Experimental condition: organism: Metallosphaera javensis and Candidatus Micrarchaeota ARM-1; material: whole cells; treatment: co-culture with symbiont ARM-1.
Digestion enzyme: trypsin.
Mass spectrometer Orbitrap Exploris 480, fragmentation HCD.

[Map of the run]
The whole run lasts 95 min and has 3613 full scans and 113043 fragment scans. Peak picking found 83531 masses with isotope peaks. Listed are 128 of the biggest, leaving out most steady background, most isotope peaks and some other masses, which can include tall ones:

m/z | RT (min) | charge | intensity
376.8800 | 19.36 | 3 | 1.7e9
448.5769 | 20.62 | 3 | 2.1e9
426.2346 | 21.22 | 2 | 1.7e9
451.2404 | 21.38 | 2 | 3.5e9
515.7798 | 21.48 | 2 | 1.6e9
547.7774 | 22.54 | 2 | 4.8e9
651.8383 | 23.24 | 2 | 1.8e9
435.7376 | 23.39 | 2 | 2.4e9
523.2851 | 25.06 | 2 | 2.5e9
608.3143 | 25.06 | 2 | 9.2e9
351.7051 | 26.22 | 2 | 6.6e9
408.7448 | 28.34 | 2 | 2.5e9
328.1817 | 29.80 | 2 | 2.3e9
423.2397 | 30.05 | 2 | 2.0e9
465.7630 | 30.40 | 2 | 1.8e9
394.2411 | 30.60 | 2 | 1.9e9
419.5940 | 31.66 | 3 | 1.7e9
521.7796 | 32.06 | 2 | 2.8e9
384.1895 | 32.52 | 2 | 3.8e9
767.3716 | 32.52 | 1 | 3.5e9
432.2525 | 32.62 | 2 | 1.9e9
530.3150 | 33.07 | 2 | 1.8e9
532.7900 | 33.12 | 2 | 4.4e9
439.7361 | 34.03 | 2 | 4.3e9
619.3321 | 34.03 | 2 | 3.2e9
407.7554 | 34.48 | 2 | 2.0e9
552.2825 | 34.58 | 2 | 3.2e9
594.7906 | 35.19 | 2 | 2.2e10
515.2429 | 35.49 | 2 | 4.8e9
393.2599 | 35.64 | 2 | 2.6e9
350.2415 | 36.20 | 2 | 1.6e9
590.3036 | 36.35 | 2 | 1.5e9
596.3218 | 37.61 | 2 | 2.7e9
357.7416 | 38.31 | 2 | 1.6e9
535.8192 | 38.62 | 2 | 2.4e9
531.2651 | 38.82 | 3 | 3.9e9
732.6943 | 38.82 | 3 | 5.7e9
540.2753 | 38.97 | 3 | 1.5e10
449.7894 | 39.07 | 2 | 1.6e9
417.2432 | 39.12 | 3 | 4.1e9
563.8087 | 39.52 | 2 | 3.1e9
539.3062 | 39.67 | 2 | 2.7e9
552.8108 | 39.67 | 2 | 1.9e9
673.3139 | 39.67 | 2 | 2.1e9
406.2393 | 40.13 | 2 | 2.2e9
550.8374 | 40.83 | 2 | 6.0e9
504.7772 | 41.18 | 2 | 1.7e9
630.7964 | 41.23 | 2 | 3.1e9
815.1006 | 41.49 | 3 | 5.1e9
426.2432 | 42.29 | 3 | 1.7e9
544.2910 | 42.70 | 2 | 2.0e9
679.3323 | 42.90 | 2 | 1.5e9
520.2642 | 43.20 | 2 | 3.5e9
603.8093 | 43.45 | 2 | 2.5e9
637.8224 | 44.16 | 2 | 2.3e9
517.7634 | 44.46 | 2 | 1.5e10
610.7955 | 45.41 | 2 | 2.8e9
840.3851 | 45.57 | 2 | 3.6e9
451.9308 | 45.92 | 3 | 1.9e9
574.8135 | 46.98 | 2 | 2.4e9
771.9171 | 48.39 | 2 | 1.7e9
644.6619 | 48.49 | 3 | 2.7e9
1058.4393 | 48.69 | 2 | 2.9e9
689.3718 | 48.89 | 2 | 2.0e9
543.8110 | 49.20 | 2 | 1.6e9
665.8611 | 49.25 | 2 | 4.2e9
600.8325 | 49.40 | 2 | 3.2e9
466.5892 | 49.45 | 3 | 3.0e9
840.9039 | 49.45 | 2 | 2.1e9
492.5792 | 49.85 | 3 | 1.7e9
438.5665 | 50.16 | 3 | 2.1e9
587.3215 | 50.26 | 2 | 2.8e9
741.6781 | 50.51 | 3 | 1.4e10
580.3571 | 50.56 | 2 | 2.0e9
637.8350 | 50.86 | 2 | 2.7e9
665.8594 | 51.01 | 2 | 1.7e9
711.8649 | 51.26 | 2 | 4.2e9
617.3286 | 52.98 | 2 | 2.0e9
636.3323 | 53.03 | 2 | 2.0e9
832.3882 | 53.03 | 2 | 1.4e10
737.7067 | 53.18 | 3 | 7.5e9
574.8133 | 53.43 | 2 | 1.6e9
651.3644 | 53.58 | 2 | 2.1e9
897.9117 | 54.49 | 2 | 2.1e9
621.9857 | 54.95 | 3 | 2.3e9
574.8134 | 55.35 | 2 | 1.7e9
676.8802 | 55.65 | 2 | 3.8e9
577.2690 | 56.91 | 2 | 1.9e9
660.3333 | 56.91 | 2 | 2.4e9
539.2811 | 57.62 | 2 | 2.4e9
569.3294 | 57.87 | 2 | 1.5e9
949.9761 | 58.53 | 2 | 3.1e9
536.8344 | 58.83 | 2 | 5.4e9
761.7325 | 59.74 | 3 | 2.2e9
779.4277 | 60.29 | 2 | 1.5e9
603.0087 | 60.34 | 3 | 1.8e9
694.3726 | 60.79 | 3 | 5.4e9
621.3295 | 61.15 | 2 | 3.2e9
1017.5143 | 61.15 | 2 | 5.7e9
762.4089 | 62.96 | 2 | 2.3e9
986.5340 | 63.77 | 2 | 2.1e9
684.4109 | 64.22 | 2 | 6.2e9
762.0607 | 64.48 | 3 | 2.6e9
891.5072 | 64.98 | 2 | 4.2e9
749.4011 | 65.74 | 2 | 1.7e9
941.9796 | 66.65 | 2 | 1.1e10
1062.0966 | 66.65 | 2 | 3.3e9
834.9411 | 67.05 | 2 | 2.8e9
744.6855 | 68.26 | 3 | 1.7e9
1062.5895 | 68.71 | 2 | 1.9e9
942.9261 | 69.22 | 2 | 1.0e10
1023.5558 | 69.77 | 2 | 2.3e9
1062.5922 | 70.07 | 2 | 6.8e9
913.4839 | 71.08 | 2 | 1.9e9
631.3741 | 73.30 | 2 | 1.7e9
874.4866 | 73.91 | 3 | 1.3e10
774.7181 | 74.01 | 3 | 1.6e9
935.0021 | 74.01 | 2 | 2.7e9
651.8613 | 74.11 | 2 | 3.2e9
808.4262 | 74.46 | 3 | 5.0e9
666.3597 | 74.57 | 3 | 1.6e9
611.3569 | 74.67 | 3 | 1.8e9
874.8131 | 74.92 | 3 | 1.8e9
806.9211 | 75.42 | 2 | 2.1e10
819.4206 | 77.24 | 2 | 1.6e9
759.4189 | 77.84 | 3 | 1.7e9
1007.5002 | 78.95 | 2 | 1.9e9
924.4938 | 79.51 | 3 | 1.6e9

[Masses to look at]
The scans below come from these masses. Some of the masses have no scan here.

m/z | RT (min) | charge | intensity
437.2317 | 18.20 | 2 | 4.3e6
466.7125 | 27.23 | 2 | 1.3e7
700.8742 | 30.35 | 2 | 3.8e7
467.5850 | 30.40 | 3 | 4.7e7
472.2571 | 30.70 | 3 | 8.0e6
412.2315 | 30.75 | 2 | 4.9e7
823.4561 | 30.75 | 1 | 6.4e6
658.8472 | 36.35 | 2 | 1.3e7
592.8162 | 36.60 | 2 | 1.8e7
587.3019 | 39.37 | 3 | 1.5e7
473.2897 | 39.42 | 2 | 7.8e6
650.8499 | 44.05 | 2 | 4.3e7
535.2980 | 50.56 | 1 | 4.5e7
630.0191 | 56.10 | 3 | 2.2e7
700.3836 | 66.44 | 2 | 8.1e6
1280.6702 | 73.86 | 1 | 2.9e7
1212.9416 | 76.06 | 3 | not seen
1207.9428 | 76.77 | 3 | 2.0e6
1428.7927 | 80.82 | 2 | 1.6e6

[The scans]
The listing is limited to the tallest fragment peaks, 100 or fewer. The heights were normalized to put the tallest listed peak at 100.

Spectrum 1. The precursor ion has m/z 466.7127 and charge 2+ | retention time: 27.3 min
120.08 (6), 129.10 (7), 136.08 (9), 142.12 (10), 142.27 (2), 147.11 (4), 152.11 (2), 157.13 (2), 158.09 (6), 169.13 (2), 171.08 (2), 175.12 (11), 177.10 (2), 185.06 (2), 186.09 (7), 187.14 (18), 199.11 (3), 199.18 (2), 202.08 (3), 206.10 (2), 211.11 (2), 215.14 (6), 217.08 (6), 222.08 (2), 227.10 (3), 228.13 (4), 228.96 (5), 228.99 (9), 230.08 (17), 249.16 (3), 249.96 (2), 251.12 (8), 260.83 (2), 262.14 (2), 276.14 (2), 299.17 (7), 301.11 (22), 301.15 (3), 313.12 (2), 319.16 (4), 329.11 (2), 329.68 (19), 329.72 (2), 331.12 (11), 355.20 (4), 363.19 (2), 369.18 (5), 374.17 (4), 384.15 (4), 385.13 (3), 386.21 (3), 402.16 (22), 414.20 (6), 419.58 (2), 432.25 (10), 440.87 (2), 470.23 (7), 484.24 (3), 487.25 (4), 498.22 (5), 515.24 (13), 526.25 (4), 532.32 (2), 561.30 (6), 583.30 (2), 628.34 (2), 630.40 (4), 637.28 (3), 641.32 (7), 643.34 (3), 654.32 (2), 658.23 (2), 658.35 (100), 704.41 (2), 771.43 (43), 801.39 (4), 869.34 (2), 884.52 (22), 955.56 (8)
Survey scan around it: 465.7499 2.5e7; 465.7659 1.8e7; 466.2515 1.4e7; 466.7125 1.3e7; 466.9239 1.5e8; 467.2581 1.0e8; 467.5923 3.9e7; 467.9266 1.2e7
Assignment: MFQYTDK
Reliability: 90%
Other possibilities: none found
Ion assignments: imm(F) = 120.08, y1-H2O = 129.10, imm(Y) = 136.08, y1 = 147.11, a2 = 251.12, y2 = 262.14, y3 = 363.19, y4 = 526.25, y5-NH3 = 637.28, y5 = 654.32, y6 = 801.39

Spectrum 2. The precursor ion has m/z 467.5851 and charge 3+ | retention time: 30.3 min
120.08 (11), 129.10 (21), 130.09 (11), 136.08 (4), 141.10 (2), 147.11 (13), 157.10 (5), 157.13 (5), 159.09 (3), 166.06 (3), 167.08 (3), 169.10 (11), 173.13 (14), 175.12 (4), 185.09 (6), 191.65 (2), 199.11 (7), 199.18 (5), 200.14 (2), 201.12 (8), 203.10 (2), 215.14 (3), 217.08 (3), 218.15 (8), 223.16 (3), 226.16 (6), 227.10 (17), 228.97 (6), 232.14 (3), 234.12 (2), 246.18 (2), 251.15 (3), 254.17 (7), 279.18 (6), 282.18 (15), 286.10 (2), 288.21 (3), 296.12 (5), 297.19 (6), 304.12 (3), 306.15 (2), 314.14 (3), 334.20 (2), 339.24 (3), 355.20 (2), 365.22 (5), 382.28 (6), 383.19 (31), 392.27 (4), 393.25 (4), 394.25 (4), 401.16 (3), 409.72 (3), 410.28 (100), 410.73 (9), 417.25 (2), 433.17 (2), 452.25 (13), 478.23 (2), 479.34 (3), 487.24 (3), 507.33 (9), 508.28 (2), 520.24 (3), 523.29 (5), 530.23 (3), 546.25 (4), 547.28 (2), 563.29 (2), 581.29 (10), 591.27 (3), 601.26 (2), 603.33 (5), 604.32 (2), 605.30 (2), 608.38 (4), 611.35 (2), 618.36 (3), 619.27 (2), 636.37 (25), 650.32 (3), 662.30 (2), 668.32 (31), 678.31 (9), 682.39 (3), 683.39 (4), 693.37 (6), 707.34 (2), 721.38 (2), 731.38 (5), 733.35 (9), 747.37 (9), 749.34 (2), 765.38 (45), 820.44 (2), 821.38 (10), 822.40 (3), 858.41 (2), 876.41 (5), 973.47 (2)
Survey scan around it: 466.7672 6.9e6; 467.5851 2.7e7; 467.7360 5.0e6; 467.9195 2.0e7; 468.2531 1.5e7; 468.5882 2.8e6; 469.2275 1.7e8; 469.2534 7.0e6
Assignment: KPAIPEPSESFAK
Reliability: 99%
Other possibilities: none found
Ion assignments: imm(F) = 120.08, y1-H2O = 129.10, y1-NH3 = 130.09, internal PA-CO = 141.10, y1 = 147.11, internal PS-CO = 157.10, internal PS-H2O = 167.08, internal PA = 169.10, internal PS = 185.09, internal PE-CO = 199.11, y2-H2O = 200.14, y2-NH3 = 201.12, internal SE = 217.08, y2 = 218.15, b2 = 226.16, internal PE = 227.10, b5++ = 254.17, b3-H2O = 279.18, internal PAI = 282.18, internal SES-H2O = 286.10, internal EPS-H2O = 296.12, b3 = 297.19, internal SES = 304.12, internal EPS = 314.14, y3 = 365.22, a4 = 382.28, y7++ = 383.19, b4-H2O = 392.27, b4-NH3 = 393.25, internal PSES = 401.16, b4 = 410.28, y4 = 452.25, a5 = 479.34, y9-H2O++ = 487.24, b5 = 507.33, internal PAIPE = 508.28, y5-H2O = 563.29, y5 = 581.29, a6 = 608.38, b6-H2O = 618.36, internal PSESFA = 619.27, b6 = 636.37, y6-H2O = 650.32, y6 = 668.32, y7-H2O = 747.37, y7 = 765.38, y8-H2O = 876.41, y9-H2O = 973.47

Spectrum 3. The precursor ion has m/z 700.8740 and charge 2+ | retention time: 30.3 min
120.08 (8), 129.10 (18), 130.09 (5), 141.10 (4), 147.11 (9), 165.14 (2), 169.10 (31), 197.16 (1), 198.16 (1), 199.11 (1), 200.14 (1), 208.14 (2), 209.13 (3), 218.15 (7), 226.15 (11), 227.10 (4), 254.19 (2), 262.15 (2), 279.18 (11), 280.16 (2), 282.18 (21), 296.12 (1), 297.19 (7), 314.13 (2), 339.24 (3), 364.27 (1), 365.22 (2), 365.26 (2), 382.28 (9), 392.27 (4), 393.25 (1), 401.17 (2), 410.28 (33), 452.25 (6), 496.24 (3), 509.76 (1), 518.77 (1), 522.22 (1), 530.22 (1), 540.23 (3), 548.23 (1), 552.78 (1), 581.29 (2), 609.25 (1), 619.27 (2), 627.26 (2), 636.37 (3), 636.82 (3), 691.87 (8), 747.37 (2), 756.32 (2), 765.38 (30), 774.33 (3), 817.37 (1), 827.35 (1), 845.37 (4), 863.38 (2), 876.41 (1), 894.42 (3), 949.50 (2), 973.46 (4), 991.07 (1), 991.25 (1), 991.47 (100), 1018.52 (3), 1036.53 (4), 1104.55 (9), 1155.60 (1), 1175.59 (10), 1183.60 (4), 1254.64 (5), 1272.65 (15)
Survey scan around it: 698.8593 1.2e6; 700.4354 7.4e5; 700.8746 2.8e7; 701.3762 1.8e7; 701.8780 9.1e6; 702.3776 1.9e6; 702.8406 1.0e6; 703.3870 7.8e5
The same neutral mass as scan 2, in a different charge state and at about the same time. Shared peaks include that scan's b4, b6, y1, y2, y3, y4, y5 and y7.
Assignment: KPAIPEPSESFAK
Reliability: 99%
Other possibilities: none found
Ion assignments: imm(F) = 120.08, y1-H2O = 129.10, y1-NH3 = 130.09, internal PA-CO = 141.10, y1 = 147.11, internal PA = 169.10, a2 = 198.16, internal PE-CO = 199.11, y2-H2O = 200.14, b2-H2O = 208.14, b2-NH3 = 209.13, y2 = 218.15, b2 = 226.15, internal PE = 227.10, b3-H2O = 279.18, internal PAI = 282.18, internal EPS-H2O = 296.12, b3 = 297.19, internal EPS = 314.13, y3 = 365.22, a4 = 382.28, b4-H2O = 392.27, internal PSES = 401.17, b4 = 410.28, y4 = 452.25, y9++ = 496.24, b10-H2O++ = 509.76, b10++ = 518.77, internal PEPSE = 540.23, internal PSESF = 548.23, y10++ = 552.78, y5 = 581.29, internal PEPSES = 627.26, b6 = 636.37, y12++ = 636.82, p-H2O++ = 691.87, y7-H2O = 747.37, y7 = 765.38, y8-H2O = 876.41, y8 = 894.42, b9 = 949.50, y9-H2O = 973.46, y9 = 991.47, b10-H2O = 1018.52, b10 = 1036.53, y10 = 1104.55, a11 = 1155.60, y11 = 1175.59, b11 = 1183.60, b12 = 1254.64, y12 = 1272.65

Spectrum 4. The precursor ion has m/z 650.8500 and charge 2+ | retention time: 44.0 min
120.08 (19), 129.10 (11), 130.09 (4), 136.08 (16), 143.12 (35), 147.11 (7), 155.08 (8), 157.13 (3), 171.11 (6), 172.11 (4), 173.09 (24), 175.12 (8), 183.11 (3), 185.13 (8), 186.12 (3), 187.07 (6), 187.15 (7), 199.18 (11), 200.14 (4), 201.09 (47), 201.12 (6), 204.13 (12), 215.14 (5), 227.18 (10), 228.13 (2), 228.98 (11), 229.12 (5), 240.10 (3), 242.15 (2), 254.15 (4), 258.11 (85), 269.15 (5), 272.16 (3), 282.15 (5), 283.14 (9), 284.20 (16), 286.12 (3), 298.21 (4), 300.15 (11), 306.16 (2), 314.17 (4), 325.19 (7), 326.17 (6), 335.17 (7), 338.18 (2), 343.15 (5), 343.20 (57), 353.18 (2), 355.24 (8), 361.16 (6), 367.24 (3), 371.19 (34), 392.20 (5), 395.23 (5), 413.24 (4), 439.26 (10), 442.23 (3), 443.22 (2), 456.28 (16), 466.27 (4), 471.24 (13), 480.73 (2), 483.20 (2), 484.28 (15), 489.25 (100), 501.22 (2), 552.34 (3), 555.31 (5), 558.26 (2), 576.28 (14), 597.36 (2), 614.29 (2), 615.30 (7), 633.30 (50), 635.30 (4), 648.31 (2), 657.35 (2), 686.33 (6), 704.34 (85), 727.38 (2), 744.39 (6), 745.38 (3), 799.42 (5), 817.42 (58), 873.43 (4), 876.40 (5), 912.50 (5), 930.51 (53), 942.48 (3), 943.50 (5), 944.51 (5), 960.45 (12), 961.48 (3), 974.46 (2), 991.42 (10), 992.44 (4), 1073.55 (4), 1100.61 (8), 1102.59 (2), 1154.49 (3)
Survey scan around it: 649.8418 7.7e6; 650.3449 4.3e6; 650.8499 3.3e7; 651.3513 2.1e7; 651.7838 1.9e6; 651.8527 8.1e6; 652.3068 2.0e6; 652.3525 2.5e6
Assignment: AEGILIAGSPGMGK
Reliability: 99%
Other possibilities: none found
Ion assignments: y1-H2O = 129.10, y1-NH3 = 130.09, internal GI-CO = 143.12, y1 = 147.11, internal PG = 155.08, internal IA-CO = 157.13, internal GI = 171.11, a2 = 173.09, internal IA = 185.13, y2-H2O = 186.12, internal EG = 187.07, internal IL-CO = 199.18, b2 = 201.09, y2 = 204.13, internal IL = 227.18, b3-H2O = 240.10, internal IAG = 242.15, b3 = 258.11, internal EGI-H2O = 282.15, internal GIL = 284.20, internal PGM = 286.12, internal LIA = 298.21, internal EGI = 300.15, y3 = 335.17, internal PGMG = 343.15, a4 = 343.20, b4-H2O = 353.18, internal LIAG = 355.24, b4 = 371.19, y4 = 392.20, internal EGIL = 413.24, a5 = 456.28, b5-H2O = 466.27, b5 = 484.28, y5 = 489.25, y6 = 576.28, b6 = 597.36, y7-H2O = 615.30, y7 = 633.30, y8-H2O = 686.33, y8 = 704.34, y9-H2O = 799.42, y9 = 817.42, y10-H2O = 912.50, y10 = 930.51, y12 = 1100.61

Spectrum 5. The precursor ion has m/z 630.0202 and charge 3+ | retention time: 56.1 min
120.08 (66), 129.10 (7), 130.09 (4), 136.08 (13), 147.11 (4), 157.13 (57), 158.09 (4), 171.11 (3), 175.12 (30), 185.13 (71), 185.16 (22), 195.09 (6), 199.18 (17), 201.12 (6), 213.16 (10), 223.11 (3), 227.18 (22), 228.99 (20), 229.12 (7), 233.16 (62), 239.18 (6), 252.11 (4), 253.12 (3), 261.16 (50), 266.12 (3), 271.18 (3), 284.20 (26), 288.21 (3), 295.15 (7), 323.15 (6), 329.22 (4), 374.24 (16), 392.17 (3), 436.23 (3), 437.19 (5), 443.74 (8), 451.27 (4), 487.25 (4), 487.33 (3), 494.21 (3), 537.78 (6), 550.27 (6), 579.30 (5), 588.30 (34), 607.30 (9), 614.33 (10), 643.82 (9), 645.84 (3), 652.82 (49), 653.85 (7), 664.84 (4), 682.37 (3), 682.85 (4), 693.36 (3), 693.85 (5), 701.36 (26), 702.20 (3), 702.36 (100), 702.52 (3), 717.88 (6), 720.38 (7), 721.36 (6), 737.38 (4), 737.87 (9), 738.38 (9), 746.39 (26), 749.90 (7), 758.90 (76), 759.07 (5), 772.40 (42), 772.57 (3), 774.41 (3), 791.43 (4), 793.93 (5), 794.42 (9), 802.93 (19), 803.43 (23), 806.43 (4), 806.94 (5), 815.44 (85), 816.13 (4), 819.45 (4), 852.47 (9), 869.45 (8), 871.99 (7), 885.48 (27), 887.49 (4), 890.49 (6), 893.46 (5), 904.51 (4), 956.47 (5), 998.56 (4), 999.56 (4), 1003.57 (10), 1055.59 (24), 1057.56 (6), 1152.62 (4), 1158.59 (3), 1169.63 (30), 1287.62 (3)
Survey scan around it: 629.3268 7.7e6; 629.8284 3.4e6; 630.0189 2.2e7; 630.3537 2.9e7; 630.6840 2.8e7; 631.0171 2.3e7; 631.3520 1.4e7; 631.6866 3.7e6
Assignment: ALVIGAGHNGLIASYYLR
Reliability: 99%
Other possibilities: none found
Ion assignments: imm(Y) = 136.08, a2 = 157.13, y1-NH3 = 158.09, internal IG = 171.11, y1 = 175.12, b2 = 185.13, internal LV-CO = 185.16, internal GH = 195.09, internal LI-CO = 199.18, internal LV = 213.16, internal LI = 227.18, internal HN = 252.11, internal AGH = 266.12, y2-NH3 = 271.18, b3 = 284.20, y2 = 288.21, internal GAGH = 323.15, y3 = 451.27, y4 = 614.33, y11++ = 653.85, y12++ = 682.37, y5 = 701.36, y13++ = 717.88, y14-H2O++ = 737.38, y14-NH3++ = 737.87, y14-NH3++ 13C = 738.38, y14++ = 746.39, y6 = 772.40, y15-H2O++ = 793.93, y15-NH3++ = 794.42, y15++ = 802.93, y15++ 13C = 803.43, b9-H2O = 815.44, y16++ = 852.47, y7 = 885.48, b10 = 890.49, y8 = 998.56, y8 13C = 999.56, b11 = 1003.57, y9 = 1055.59, y10 = 1169.63

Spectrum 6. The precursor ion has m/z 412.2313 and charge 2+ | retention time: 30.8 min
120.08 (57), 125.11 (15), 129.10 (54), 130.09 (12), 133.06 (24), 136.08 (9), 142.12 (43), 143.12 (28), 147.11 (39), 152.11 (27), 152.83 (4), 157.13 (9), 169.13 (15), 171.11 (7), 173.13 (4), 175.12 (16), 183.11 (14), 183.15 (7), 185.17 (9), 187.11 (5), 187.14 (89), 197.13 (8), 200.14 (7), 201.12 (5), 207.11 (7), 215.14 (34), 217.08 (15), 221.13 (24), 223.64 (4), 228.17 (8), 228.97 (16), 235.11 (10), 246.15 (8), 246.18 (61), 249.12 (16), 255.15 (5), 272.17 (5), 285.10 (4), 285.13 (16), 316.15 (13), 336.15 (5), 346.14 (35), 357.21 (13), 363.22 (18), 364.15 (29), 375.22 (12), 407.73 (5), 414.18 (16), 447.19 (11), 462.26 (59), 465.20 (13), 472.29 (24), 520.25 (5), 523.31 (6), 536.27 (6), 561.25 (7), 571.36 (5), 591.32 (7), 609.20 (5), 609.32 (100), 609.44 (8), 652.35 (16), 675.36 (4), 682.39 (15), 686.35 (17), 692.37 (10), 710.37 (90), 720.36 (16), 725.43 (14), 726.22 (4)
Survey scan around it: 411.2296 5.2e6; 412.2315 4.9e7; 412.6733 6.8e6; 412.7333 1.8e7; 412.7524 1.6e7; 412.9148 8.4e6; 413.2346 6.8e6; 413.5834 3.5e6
Assignment: LTFSEVK
Reliability: 98%
Other possibilities: none found
Ion assignments: imm(F) = 120.08, y1-H2O = 129.10, y1-NH3 = 130.09, y1 = 147.11, a2 = 187.14, b2-H2O = 197.13, internal FS-CO = 207.11, b2 = 215.14, internal SE = 217.08, internal TF-CO = 221.13, y2-H2O = 228.17, internal FS = 235.11, y2 = 246.18, internal TF = 249.12, internal SEV = 316.15, internal TFS = 336.15, internal FSE-H2O = 346.14, y3-H2O = 357.21, internal FSE = 364.15, y3 = 375.22, y4 = 462.26, internal TFSE = 465.20, y5-H2O = 591.32, y5 = 609.32, y6-H2O = 692.37, y6 = 710.37

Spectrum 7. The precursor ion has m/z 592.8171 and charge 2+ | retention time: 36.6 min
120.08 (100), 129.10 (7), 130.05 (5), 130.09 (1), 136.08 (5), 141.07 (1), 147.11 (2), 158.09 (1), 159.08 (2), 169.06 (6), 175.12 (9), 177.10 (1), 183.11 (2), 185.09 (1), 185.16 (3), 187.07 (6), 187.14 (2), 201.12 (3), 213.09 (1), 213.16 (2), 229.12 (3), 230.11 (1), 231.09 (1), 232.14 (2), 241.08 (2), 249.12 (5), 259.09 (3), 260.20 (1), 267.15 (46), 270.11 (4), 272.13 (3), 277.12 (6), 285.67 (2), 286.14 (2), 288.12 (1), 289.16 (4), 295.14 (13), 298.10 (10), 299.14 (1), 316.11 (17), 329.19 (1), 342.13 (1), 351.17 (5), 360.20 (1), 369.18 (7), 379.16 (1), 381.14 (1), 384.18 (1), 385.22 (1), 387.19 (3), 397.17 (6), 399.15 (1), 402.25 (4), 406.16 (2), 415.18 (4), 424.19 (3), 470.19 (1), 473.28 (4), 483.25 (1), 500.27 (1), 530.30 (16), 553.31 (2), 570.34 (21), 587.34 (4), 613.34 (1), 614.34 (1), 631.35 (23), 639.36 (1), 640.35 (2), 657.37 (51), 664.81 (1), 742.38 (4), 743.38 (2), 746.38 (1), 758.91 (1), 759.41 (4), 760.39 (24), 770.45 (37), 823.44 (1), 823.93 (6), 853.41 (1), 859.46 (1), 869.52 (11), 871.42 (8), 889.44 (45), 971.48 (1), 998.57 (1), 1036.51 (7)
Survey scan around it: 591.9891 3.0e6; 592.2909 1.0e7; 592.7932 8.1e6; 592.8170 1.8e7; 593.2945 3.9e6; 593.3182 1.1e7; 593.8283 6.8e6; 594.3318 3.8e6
Assignment: EGEVLSPLQGR
Reliability: 99%
Other possibilities: none found
Ion assignments: y1-NH3 = 158.09, a2 = 159.08, b2-H2O = 169.06, y1 = 175.12, b2 = 187.07, y2 = 232.14, y5++ = 285.67, internal GEV = 286.14, a3 = 288.12, b3-H2O = 298.10, b3 = 316.11, y6++ = 329.19, y3 = 360.20, a4 = 387.19, b4-H2O = 397.17, b4 = 415.18, y4 = 473.28, y5-NH3 = 553.31, y5 = 570.34, y6-NH3 = 640.35, y6 = 657.37, y7 = 770.45, y8 = 869.52, y9 = 998.57
Probable second peptide in the scan: FFEETGAINR (2+), giving y2 = 289.16, b2 = 295.14, y3 = 402.25, b3 = 424.19, y5 = 530.30, y6 = 631.35, y7 = 760.39, y8 = 889.44, y9 = 1036.51

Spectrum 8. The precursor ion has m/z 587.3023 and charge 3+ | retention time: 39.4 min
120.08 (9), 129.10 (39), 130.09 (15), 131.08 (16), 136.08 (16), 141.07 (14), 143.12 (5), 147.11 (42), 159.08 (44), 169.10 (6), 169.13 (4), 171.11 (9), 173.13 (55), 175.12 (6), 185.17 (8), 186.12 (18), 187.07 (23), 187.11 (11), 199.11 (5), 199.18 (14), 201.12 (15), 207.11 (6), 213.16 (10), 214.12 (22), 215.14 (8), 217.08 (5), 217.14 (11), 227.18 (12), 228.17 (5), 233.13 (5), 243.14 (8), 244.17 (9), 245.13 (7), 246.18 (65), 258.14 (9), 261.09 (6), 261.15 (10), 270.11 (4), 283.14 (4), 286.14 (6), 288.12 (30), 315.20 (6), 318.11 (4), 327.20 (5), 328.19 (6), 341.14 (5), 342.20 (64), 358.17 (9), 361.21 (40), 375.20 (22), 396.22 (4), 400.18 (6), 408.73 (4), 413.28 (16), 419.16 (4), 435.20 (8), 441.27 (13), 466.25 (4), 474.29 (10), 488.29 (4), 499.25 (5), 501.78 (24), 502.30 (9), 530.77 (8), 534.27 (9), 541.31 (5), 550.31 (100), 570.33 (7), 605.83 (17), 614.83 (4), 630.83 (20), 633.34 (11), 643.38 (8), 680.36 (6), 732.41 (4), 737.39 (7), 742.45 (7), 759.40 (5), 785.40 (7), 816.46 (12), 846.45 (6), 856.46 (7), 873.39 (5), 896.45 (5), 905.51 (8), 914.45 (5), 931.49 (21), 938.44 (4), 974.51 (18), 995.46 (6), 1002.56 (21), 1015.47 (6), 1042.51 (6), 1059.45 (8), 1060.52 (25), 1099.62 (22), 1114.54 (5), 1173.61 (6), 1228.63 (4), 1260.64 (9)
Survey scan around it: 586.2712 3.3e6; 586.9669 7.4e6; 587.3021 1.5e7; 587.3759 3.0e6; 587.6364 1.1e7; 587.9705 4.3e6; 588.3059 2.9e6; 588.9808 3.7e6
Assignment: TGEMLEPPYVAK[+14.0157]DAPK
Reliability: 55%
Other possibilities: TGEMLEPPYVAKD[+14.0157]APK (35%)
These differ only in where the modification sits.
Ion assignments under the best match: y1-H2O = 129.10, y1-NH3 = 130.09, a2 = 131.08, imm(Y) = 136.08, b2-H2O = 141.07, y1 = 147.11, b2 = 159.08, y2 = 244.17, b3-H2O = 270.11, b3 = 288.12, y3 = 315.20, internal GEM = 318.11, b4 = 419.16, y9++ = 501.78, y10-H2O++ = 541.31, y10++ = 550.31, y11-H2O++ = 605.83, y11++ = 614.83, y6 = 643.38, y7 = 742.45, y8 = 905.51, y9 = 1002.56, y10 = 1099.62

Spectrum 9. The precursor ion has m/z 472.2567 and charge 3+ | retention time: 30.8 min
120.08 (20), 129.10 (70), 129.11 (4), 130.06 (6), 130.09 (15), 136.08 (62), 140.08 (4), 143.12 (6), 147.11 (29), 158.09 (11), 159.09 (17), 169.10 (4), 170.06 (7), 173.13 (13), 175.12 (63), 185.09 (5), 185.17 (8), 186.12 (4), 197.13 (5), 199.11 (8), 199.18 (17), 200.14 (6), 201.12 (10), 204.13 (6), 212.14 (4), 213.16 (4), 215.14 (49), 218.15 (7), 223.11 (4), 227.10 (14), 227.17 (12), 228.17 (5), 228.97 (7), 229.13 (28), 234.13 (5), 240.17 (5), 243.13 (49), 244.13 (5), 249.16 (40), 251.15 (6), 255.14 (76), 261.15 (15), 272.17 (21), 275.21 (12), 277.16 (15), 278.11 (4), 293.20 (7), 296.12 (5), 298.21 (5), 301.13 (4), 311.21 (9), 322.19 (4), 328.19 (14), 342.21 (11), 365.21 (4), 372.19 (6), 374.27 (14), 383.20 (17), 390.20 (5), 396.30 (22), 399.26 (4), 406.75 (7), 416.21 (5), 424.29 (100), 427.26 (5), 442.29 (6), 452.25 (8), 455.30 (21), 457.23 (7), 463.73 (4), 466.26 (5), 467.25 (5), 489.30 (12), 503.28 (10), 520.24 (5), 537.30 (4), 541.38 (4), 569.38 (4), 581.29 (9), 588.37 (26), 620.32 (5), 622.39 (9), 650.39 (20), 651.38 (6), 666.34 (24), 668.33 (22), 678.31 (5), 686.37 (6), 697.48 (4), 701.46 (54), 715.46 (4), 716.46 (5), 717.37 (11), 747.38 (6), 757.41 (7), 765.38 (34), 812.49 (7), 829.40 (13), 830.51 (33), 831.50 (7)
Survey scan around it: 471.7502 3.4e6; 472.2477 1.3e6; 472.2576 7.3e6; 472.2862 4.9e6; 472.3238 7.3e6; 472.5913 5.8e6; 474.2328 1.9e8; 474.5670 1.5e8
Against scan 2, this peptide measures about 14.01 Da heavier. Recurring here: that scan's y1, y2, y3, y4, y5, y6, y7 and y7++. Shifted by that mass: that scan's b2 to 240.17, b3 to 311.21, b4 to 424.29, b6 to 650.39.
Assignment: K[+14.0157]PAIPEPSESFAK
Reliability: 90%
Other possibilities: none found
Ion assignments: imm(F) = 120.08, y1-H2O = 129.10, y1-NH3 = 130.09, y1 = 147.11, y2-H2O = 200.14, y2-NH3 = 201.12, b4-NH3++ = 204.13, y2 = 218.15, b2 = 240.17, b3-H2O = 293.20, b3 = 311.21, y3 = 365.21, y7++ = 383.20, a4 = 396.30, b4 = 424.29, y4 = 452.25, p-H2O+++ = 466.26, y5 = 581.29, b6 = 650.39, y6 = 668.33, y7 = 765.38

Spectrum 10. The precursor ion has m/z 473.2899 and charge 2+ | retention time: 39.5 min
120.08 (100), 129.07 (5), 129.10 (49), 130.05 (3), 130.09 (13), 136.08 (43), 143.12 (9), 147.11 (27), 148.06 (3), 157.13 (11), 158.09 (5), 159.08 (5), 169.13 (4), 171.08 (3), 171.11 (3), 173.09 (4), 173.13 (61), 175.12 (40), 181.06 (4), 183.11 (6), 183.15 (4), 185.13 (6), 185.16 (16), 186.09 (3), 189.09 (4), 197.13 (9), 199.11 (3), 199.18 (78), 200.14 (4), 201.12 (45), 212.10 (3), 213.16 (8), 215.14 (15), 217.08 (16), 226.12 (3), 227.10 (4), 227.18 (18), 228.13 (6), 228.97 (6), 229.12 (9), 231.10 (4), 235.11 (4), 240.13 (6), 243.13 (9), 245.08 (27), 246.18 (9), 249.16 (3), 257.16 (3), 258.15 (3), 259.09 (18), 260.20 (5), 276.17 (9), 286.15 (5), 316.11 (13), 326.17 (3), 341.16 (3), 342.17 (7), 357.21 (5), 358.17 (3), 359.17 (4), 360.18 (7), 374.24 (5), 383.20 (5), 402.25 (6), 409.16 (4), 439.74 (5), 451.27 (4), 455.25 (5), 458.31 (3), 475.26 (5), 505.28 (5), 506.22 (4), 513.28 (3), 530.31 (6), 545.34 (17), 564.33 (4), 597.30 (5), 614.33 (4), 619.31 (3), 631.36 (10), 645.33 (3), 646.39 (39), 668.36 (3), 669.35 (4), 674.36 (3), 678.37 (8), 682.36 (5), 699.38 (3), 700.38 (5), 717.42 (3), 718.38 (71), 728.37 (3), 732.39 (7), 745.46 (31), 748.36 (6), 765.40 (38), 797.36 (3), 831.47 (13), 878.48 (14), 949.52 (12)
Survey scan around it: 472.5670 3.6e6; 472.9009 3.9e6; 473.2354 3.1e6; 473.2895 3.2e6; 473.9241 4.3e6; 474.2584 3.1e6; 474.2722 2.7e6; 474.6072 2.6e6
Assignment: SLVTSALVR
Reliability: 98%
Other possibilities: none found
Ion assignments: y1-NH3 = 158.09, a2 = 173.13, y1 = 175.12, b2-H2O = 183.11, b2 = 201.12, y2-NH3 = 257.16, y4 = 458.31, y5 = 545.34, y6 = 646.39, y7 = 745.46

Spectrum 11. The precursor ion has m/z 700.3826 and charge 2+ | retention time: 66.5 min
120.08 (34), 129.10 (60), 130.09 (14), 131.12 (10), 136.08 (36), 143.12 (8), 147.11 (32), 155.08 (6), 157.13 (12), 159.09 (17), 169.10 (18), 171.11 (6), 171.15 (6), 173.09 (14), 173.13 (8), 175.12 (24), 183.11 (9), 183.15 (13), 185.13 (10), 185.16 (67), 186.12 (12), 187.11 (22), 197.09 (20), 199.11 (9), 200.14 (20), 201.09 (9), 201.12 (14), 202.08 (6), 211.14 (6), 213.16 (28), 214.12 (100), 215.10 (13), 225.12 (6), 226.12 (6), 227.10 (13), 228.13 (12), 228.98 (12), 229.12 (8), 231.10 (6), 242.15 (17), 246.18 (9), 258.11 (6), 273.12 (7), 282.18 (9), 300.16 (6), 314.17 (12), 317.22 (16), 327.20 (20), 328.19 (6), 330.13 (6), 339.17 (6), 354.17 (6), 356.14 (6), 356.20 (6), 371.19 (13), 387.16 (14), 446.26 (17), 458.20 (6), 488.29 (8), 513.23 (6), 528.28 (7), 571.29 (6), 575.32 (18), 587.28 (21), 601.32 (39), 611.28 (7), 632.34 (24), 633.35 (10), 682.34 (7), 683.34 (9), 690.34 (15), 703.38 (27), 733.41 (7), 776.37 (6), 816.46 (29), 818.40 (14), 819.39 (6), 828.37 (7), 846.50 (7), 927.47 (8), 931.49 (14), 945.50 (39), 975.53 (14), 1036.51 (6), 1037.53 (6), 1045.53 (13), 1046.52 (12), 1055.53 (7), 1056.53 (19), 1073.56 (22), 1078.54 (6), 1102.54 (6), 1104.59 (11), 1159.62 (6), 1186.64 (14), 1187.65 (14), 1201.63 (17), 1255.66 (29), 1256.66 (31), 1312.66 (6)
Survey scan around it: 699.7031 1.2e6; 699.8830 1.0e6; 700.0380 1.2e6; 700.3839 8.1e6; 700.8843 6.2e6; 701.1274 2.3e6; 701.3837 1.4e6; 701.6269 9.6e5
Assignment: VNLQELAWEAVK
Reliability: 99%
Other possibilities: none found
Ion assignments: y1-H2O = 129.10, y1-NH3 = 130.09, y1 = 147.11, imm(W) = 159.09, a2 = 186.12, b2-NH3 = 197.09, b2 = 214.12, y2 = 246.18, internal EAV = 300.16, internal ELA = 314.17, y3 = 317.22, b3 = 327.20, internal NLQ = 356.20, internal LQE = 371.19, internal AWE = 387.16, y4 = 446.26, y9-H2O++ = 528.28, y5 = 632.34, y6 = 703.38, y7 = 816.46, y8 = 945.50, y9-NH3 = 1056.53, y9 = 1073.56, y10 = 1186.64, y10 13C = 1187.65

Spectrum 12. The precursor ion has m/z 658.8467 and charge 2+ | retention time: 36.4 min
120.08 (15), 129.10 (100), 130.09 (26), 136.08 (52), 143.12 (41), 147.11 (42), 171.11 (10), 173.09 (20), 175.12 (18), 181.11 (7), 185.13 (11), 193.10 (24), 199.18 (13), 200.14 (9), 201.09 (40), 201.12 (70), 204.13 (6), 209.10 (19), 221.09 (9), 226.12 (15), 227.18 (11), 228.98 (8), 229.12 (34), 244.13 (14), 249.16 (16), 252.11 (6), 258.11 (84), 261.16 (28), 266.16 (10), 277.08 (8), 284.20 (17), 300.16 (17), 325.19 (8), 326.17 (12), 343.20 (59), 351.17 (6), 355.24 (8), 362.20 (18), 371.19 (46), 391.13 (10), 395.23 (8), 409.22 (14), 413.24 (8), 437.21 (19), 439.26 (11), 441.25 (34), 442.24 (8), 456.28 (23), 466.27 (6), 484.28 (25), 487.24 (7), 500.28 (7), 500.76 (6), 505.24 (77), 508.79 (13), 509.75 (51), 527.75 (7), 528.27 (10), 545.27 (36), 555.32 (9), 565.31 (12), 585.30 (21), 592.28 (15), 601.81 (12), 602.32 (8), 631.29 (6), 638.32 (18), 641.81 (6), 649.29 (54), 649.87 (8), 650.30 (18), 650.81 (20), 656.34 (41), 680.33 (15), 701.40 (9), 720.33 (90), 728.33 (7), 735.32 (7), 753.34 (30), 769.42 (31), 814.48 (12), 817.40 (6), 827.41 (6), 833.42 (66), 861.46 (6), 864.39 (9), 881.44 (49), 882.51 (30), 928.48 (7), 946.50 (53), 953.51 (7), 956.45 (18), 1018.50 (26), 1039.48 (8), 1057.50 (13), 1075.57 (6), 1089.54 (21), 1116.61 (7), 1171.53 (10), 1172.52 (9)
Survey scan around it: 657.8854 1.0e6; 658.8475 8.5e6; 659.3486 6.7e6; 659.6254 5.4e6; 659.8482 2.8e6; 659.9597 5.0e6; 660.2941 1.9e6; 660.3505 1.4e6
Against scan 4, the neutral mass is about 15.99 Da heavier. Recurring here: that scan's b2, b3, b4, b5, y1 and y2. Shifted by that mass: that scan's y3 to 351.17, y5 to 505.24, y6 to 592.28, y8 to 720.33, y9 to 833.42.
Assignment: AEGILIAGSPGM[+15.9949]GK
Reliability: 99%
Other possibilities: none found
Ion assignments: y1-H2O = 129.10, y1-NH3 = 130.09, y1 = 147.11, a2 = 173.09, b2 = 201.09, y2 = 204.13, b3 = 258.11, internal GIL = 284.20, internal EGI = 300.16, a4 = 343.20, y3 = 351.17, b4 = 371.19, y5-CH4SO = 441.25, a5 = 456.28, b5-H2O = 466.27, b5 = 484.28, y5 = 505.24, y7-CH4SO = 585.30, y6 = 592.28, y7-H2O = 631.29, y8-CH4SO = 656.34, y8 = 720.33, y9-CH4SO = 769.42, y9 = 833.42, y10-CH4SO = 882.51, y10 = 946.50, y12 = 1116.61

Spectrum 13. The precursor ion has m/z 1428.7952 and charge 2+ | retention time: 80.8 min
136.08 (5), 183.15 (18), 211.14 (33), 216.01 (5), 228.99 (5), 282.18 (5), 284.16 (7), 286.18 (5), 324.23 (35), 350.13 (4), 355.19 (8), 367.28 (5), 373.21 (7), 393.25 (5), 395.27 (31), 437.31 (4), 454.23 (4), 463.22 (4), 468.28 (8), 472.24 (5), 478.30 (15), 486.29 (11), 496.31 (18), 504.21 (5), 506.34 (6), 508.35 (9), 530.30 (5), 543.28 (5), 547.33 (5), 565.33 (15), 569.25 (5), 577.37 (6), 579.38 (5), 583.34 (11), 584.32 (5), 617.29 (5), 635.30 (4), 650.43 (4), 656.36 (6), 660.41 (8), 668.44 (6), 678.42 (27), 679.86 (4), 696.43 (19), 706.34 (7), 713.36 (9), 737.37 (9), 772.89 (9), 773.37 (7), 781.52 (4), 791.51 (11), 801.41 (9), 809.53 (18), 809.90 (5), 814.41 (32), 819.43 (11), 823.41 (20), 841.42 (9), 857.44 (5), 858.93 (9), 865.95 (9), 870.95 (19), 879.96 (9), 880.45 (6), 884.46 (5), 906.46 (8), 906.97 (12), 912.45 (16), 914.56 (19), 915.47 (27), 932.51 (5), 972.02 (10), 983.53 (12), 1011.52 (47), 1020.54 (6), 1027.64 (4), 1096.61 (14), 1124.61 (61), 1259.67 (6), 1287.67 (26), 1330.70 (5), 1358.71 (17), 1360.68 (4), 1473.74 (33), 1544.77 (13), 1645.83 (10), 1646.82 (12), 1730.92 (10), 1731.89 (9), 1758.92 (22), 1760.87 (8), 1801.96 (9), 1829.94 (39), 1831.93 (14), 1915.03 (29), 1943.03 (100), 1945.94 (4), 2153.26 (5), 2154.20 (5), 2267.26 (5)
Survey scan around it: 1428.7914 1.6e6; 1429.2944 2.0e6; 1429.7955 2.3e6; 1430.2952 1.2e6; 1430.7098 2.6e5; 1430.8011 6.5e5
Assignment: IRENAEQAVIYADATLALPILATSLIS
Reliability: 99%
Other possibilities: none found
Ion assignments: imm(Y) = 136.08, internal LP-CO = 183.15, internal LP = 211.14, internal ALP = 282.18, internal ATL = 286.18, internal LPI = 324.23, internal YAD = 350.13, internal LATS = 373.21, internal LALP = 395.27, internal LPIL = 437.31, internal IYAD = 463.22, internal PILAT = 496.31, internal PILATS = 583.34, b5 = 584.32, b6 = 713.36, b13++ = 737.37, b14++ = 772.89, b15-H2O++ = 814.41, b15++ = 823.41, b7 = 841.42, b16-H2O++ = 870.95, b16++ = 879.96, a8 = 884.46, b17-H2O++ = 906.46, b17-NH3++ = 906.97, b8 = 912.45, y9 = 914.56, b17++ = 915.47, b18++ = 972.02, a9 = 983.53, b9 = 1011.52, b19++ = 1020.54, y10 = 1027.64, a10 = 1096.61, b10 = 1124.61, a11 = 1259.67, b11 = 1287.67, b12 = 1358.71, b13 = 1473.74, b14 = 1544.77, b15 = 1645.83, b15 13C = 1646.82, a16 = 1730.92, b16 = 1758.92, a17 = 1801.96, b17 = 1829.94, a18 = 1915.03, b18 = 1943.03

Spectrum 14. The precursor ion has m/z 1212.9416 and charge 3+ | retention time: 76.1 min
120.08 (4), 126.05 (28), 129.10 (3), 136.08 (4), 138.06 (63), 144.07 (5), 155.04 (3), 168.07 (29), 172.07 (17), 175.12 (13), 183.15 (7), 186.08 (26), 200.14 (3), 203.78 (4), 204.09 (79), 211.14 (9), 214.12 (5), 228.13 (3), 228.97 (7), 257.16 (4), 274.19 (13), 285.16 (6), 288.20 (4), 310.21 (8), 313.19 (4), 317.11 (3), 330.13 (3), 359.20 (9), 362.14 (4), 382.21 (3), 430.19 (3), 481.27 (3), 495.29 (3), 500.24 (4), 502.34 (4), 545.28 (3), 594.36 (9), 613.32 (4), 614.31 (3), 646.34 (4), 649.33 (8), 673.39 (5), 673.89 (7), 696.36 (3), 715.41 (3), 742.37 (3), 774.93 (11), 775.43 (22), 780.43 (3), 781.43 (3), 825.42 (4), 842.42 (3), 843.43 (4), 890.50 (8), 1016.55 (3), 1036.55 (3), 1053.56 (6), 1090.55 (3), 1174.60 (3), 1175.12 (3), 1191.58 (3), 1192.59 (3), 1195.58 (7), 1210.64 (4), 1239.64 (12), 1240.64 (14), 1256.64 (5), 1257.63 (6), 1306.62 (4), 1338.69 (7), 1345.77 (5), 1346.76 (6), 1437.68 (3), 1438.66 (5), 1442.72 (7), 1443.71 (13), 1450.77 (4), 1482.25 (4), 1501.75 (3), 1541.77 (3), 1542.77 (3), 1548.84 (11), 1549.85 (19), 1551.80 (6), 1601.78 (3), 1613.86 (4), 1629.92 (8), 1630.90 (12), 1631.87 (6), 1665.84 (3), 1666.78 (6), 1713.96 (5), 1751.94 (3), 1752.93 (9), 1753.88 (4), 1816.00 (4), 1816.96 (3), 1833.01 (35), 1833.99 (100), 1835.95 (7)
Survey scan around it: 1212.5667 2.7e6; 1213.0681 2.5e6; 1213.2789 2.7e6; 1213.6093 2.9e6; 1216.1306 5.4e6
Assignment: GGVVM[+15.9949]DVTSVEQAGIAEEAGAVSVM[+15.9949]VLDKLPYDVR
Reliability: 90%
Other possibilities: none found
Ion assignments: imm(Y) = 136.08, y1 = 175.12, b3 = 214.12, y2-NH3 = 257.16, y2 = 274.19, b4 = 313.19, y5 = 649.33, y7 = 890.50, y22++ = 1174.60, y25++ = 1338.69, y28++ = 1482.25, y14-H2O = 1631.87, y16-CH4SO = 1713.96

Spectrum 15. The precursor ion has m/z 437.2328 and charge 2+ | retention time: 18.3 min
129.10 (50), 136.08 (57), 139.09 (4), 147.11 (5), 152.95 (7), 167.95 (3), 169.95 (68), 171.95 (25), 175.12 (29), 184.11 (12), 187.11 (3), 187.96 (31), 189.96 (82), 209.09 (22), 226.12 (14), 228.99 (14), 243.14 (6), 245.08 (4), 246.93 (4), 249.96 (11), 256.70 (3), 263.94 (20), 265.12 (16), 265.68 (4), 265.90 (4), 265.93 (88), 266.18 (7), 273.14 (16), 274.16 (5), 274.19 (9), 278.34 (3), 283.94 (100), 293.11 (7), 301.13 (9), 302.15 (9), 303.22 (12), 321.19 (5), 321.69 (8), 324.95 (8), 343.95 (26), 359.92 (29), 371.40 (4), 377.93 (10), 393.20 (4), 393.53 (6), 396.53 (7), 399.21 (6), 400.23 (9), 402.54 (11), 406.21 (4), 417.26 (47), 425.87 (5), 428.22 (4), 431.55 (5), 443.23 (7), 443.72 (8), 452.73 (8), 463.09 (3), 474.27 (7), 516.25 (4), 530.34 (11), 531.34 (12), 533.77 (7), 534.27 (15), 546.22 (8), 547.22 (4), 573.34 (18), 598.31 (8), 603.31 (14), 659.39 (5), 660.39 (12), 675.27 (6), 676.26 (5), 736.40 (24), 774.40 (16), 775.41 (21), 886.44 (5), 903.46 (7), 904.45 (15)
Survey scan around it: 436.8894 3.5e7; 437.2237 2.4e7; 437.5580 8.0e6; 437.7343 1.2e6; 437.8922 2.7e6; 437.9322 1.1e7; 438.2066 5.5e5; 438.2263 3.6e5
Assignment: HYVAEVR
Reliability: 90%
Other possibilities: none found
Ion assignments: imm(Y) = 136.08, y1 = 175.12, a2 = 273.14, y2 = 274.19, b2 = 301.13, p-H2O++ = 428.22, y4 = 474.27, y5 = 573.34, y6 = 736.40
Probable second peptide in the scan: NKYEDEINKR (3+), giving b2 = 243.14, y2 = 303.22, b3 = 406.21, y4 = 530.34, y5 = 659.39, y7 = 903.46

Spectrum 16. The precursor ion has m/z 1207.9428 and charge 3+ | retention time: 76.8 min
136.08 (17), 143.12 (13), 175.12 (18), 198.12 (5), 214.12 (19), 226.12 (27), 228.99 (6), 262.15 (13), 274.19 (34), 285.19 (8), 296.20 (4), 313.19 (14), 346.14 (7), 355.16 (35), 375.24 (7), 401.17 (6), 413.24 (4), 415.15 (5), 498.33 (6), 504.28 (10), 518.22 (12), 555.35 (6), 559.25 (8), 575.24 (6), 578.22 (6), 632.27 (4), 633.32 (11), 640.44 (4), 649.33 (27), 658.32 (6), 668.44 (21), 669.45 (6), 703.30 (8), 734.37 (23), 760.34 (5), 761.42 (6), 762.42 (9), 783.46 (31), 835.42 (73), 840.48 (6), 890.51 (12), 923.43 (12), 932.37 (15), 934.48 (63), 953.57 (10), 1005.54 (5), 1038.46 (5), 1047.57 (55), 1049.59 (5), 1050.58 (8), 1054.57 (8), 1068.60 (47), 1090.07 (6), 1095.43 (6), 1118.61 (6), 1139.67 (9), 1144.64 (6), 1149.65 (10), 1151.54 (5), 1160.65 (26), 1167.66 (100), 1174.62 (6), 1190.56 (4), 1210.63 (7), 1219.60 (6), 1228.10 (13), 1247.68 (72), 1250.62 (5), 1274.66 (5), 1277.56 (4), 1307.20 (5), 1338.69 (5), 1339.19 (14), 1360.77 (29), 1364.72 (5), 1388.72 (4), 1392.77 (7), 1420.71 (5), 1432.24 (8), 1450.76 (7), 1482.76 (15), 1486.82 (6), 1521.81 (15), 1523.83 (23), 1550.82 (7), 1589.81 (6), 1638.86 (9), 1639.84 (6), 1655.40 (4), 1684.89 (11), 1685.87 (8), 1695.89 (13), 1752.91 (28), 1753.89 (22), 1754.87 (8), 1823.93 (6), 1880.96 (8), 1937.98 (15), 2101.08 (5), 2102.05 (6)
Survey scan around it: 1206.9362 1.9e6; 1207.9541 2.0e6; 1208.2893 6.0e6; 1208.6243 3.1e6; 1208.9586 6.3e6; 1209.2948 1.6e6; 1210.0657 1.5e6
Compared with scan 14, the neutral mass is about 15.00 Da lighter. Shared peaks include that scan's b3, b4, y1, y2, y5, y7 and y22++.
Assignment: GGVVMDVTSVEQ[+0.9840]AGIAEEAGAVSVM[+15.9949]VLDKLPYDVR
Reliability: 65%
Other possibilities: none found
Ion assignments: imm(Y) = 136.08, y1 = 175.12, b3 = 214.12, y2 = 274.19, a4 = 285.19, b4 = 313.19, b6 = 559.25, y5 = 649.33, b7 = 658.32, y6 = 762.42, y7 = 890.51, y8 = 1005.54, y9 = 1118.61, y22++ = 1174.62, y24++ = 1274.66, y25++ = 1339.19, y11 = 1364.72, y26++ = 1388.72, y27++ = 1432.24, y28++ = 1482.76, y13 = 1550.82, y30++ = 1589.81

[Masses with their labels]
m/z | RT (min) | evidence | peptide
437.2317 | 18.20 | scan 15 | HYVAEVR
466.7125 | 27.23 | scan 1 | MFQYTDK
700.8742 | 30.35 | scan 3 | KPAIPEPSESFAK
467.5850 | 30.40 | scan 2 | KPAIPEPSESFAK
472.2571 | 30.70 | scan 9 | K[+14.0157]PAIPEPSESFAK
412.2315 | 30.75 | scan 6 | LTFSEVK
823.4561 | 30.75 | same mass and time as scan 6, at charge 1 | LTFSEVK
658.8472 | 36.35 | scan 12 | AEGILIAGSPGM[+15.9949]GK
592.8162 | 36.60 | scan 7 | EGEVLSPLQGR
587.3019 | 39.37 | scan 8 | TGEMLEPPYVAK[+14.0157]DAPK (site uncertain)
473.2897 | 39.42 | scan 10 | SLVTSALVR
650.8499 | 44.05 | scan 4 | AEGILIAGSPGMGK
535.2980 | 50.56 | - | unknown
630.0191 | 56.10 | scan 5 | ALVIGAGHNGLIASYYLR
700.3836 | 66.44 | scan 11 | VNLQELAWEAVK
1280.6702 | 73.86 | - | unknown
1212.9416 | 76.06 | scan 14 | GGVVM[+15.9949]DVTSVEQAGIAEEAGAVSVM[+15.9949]VLDKLPYDVR
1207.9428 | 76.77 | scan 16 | GGVVMDVTSVEQ[+0.9840]AGIAEEAGAVSVM[+15.9949]VLDKLPYDVR (uncertain)
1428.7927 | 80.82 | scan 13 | IRENAEQAVIYADATLALPILATSLIS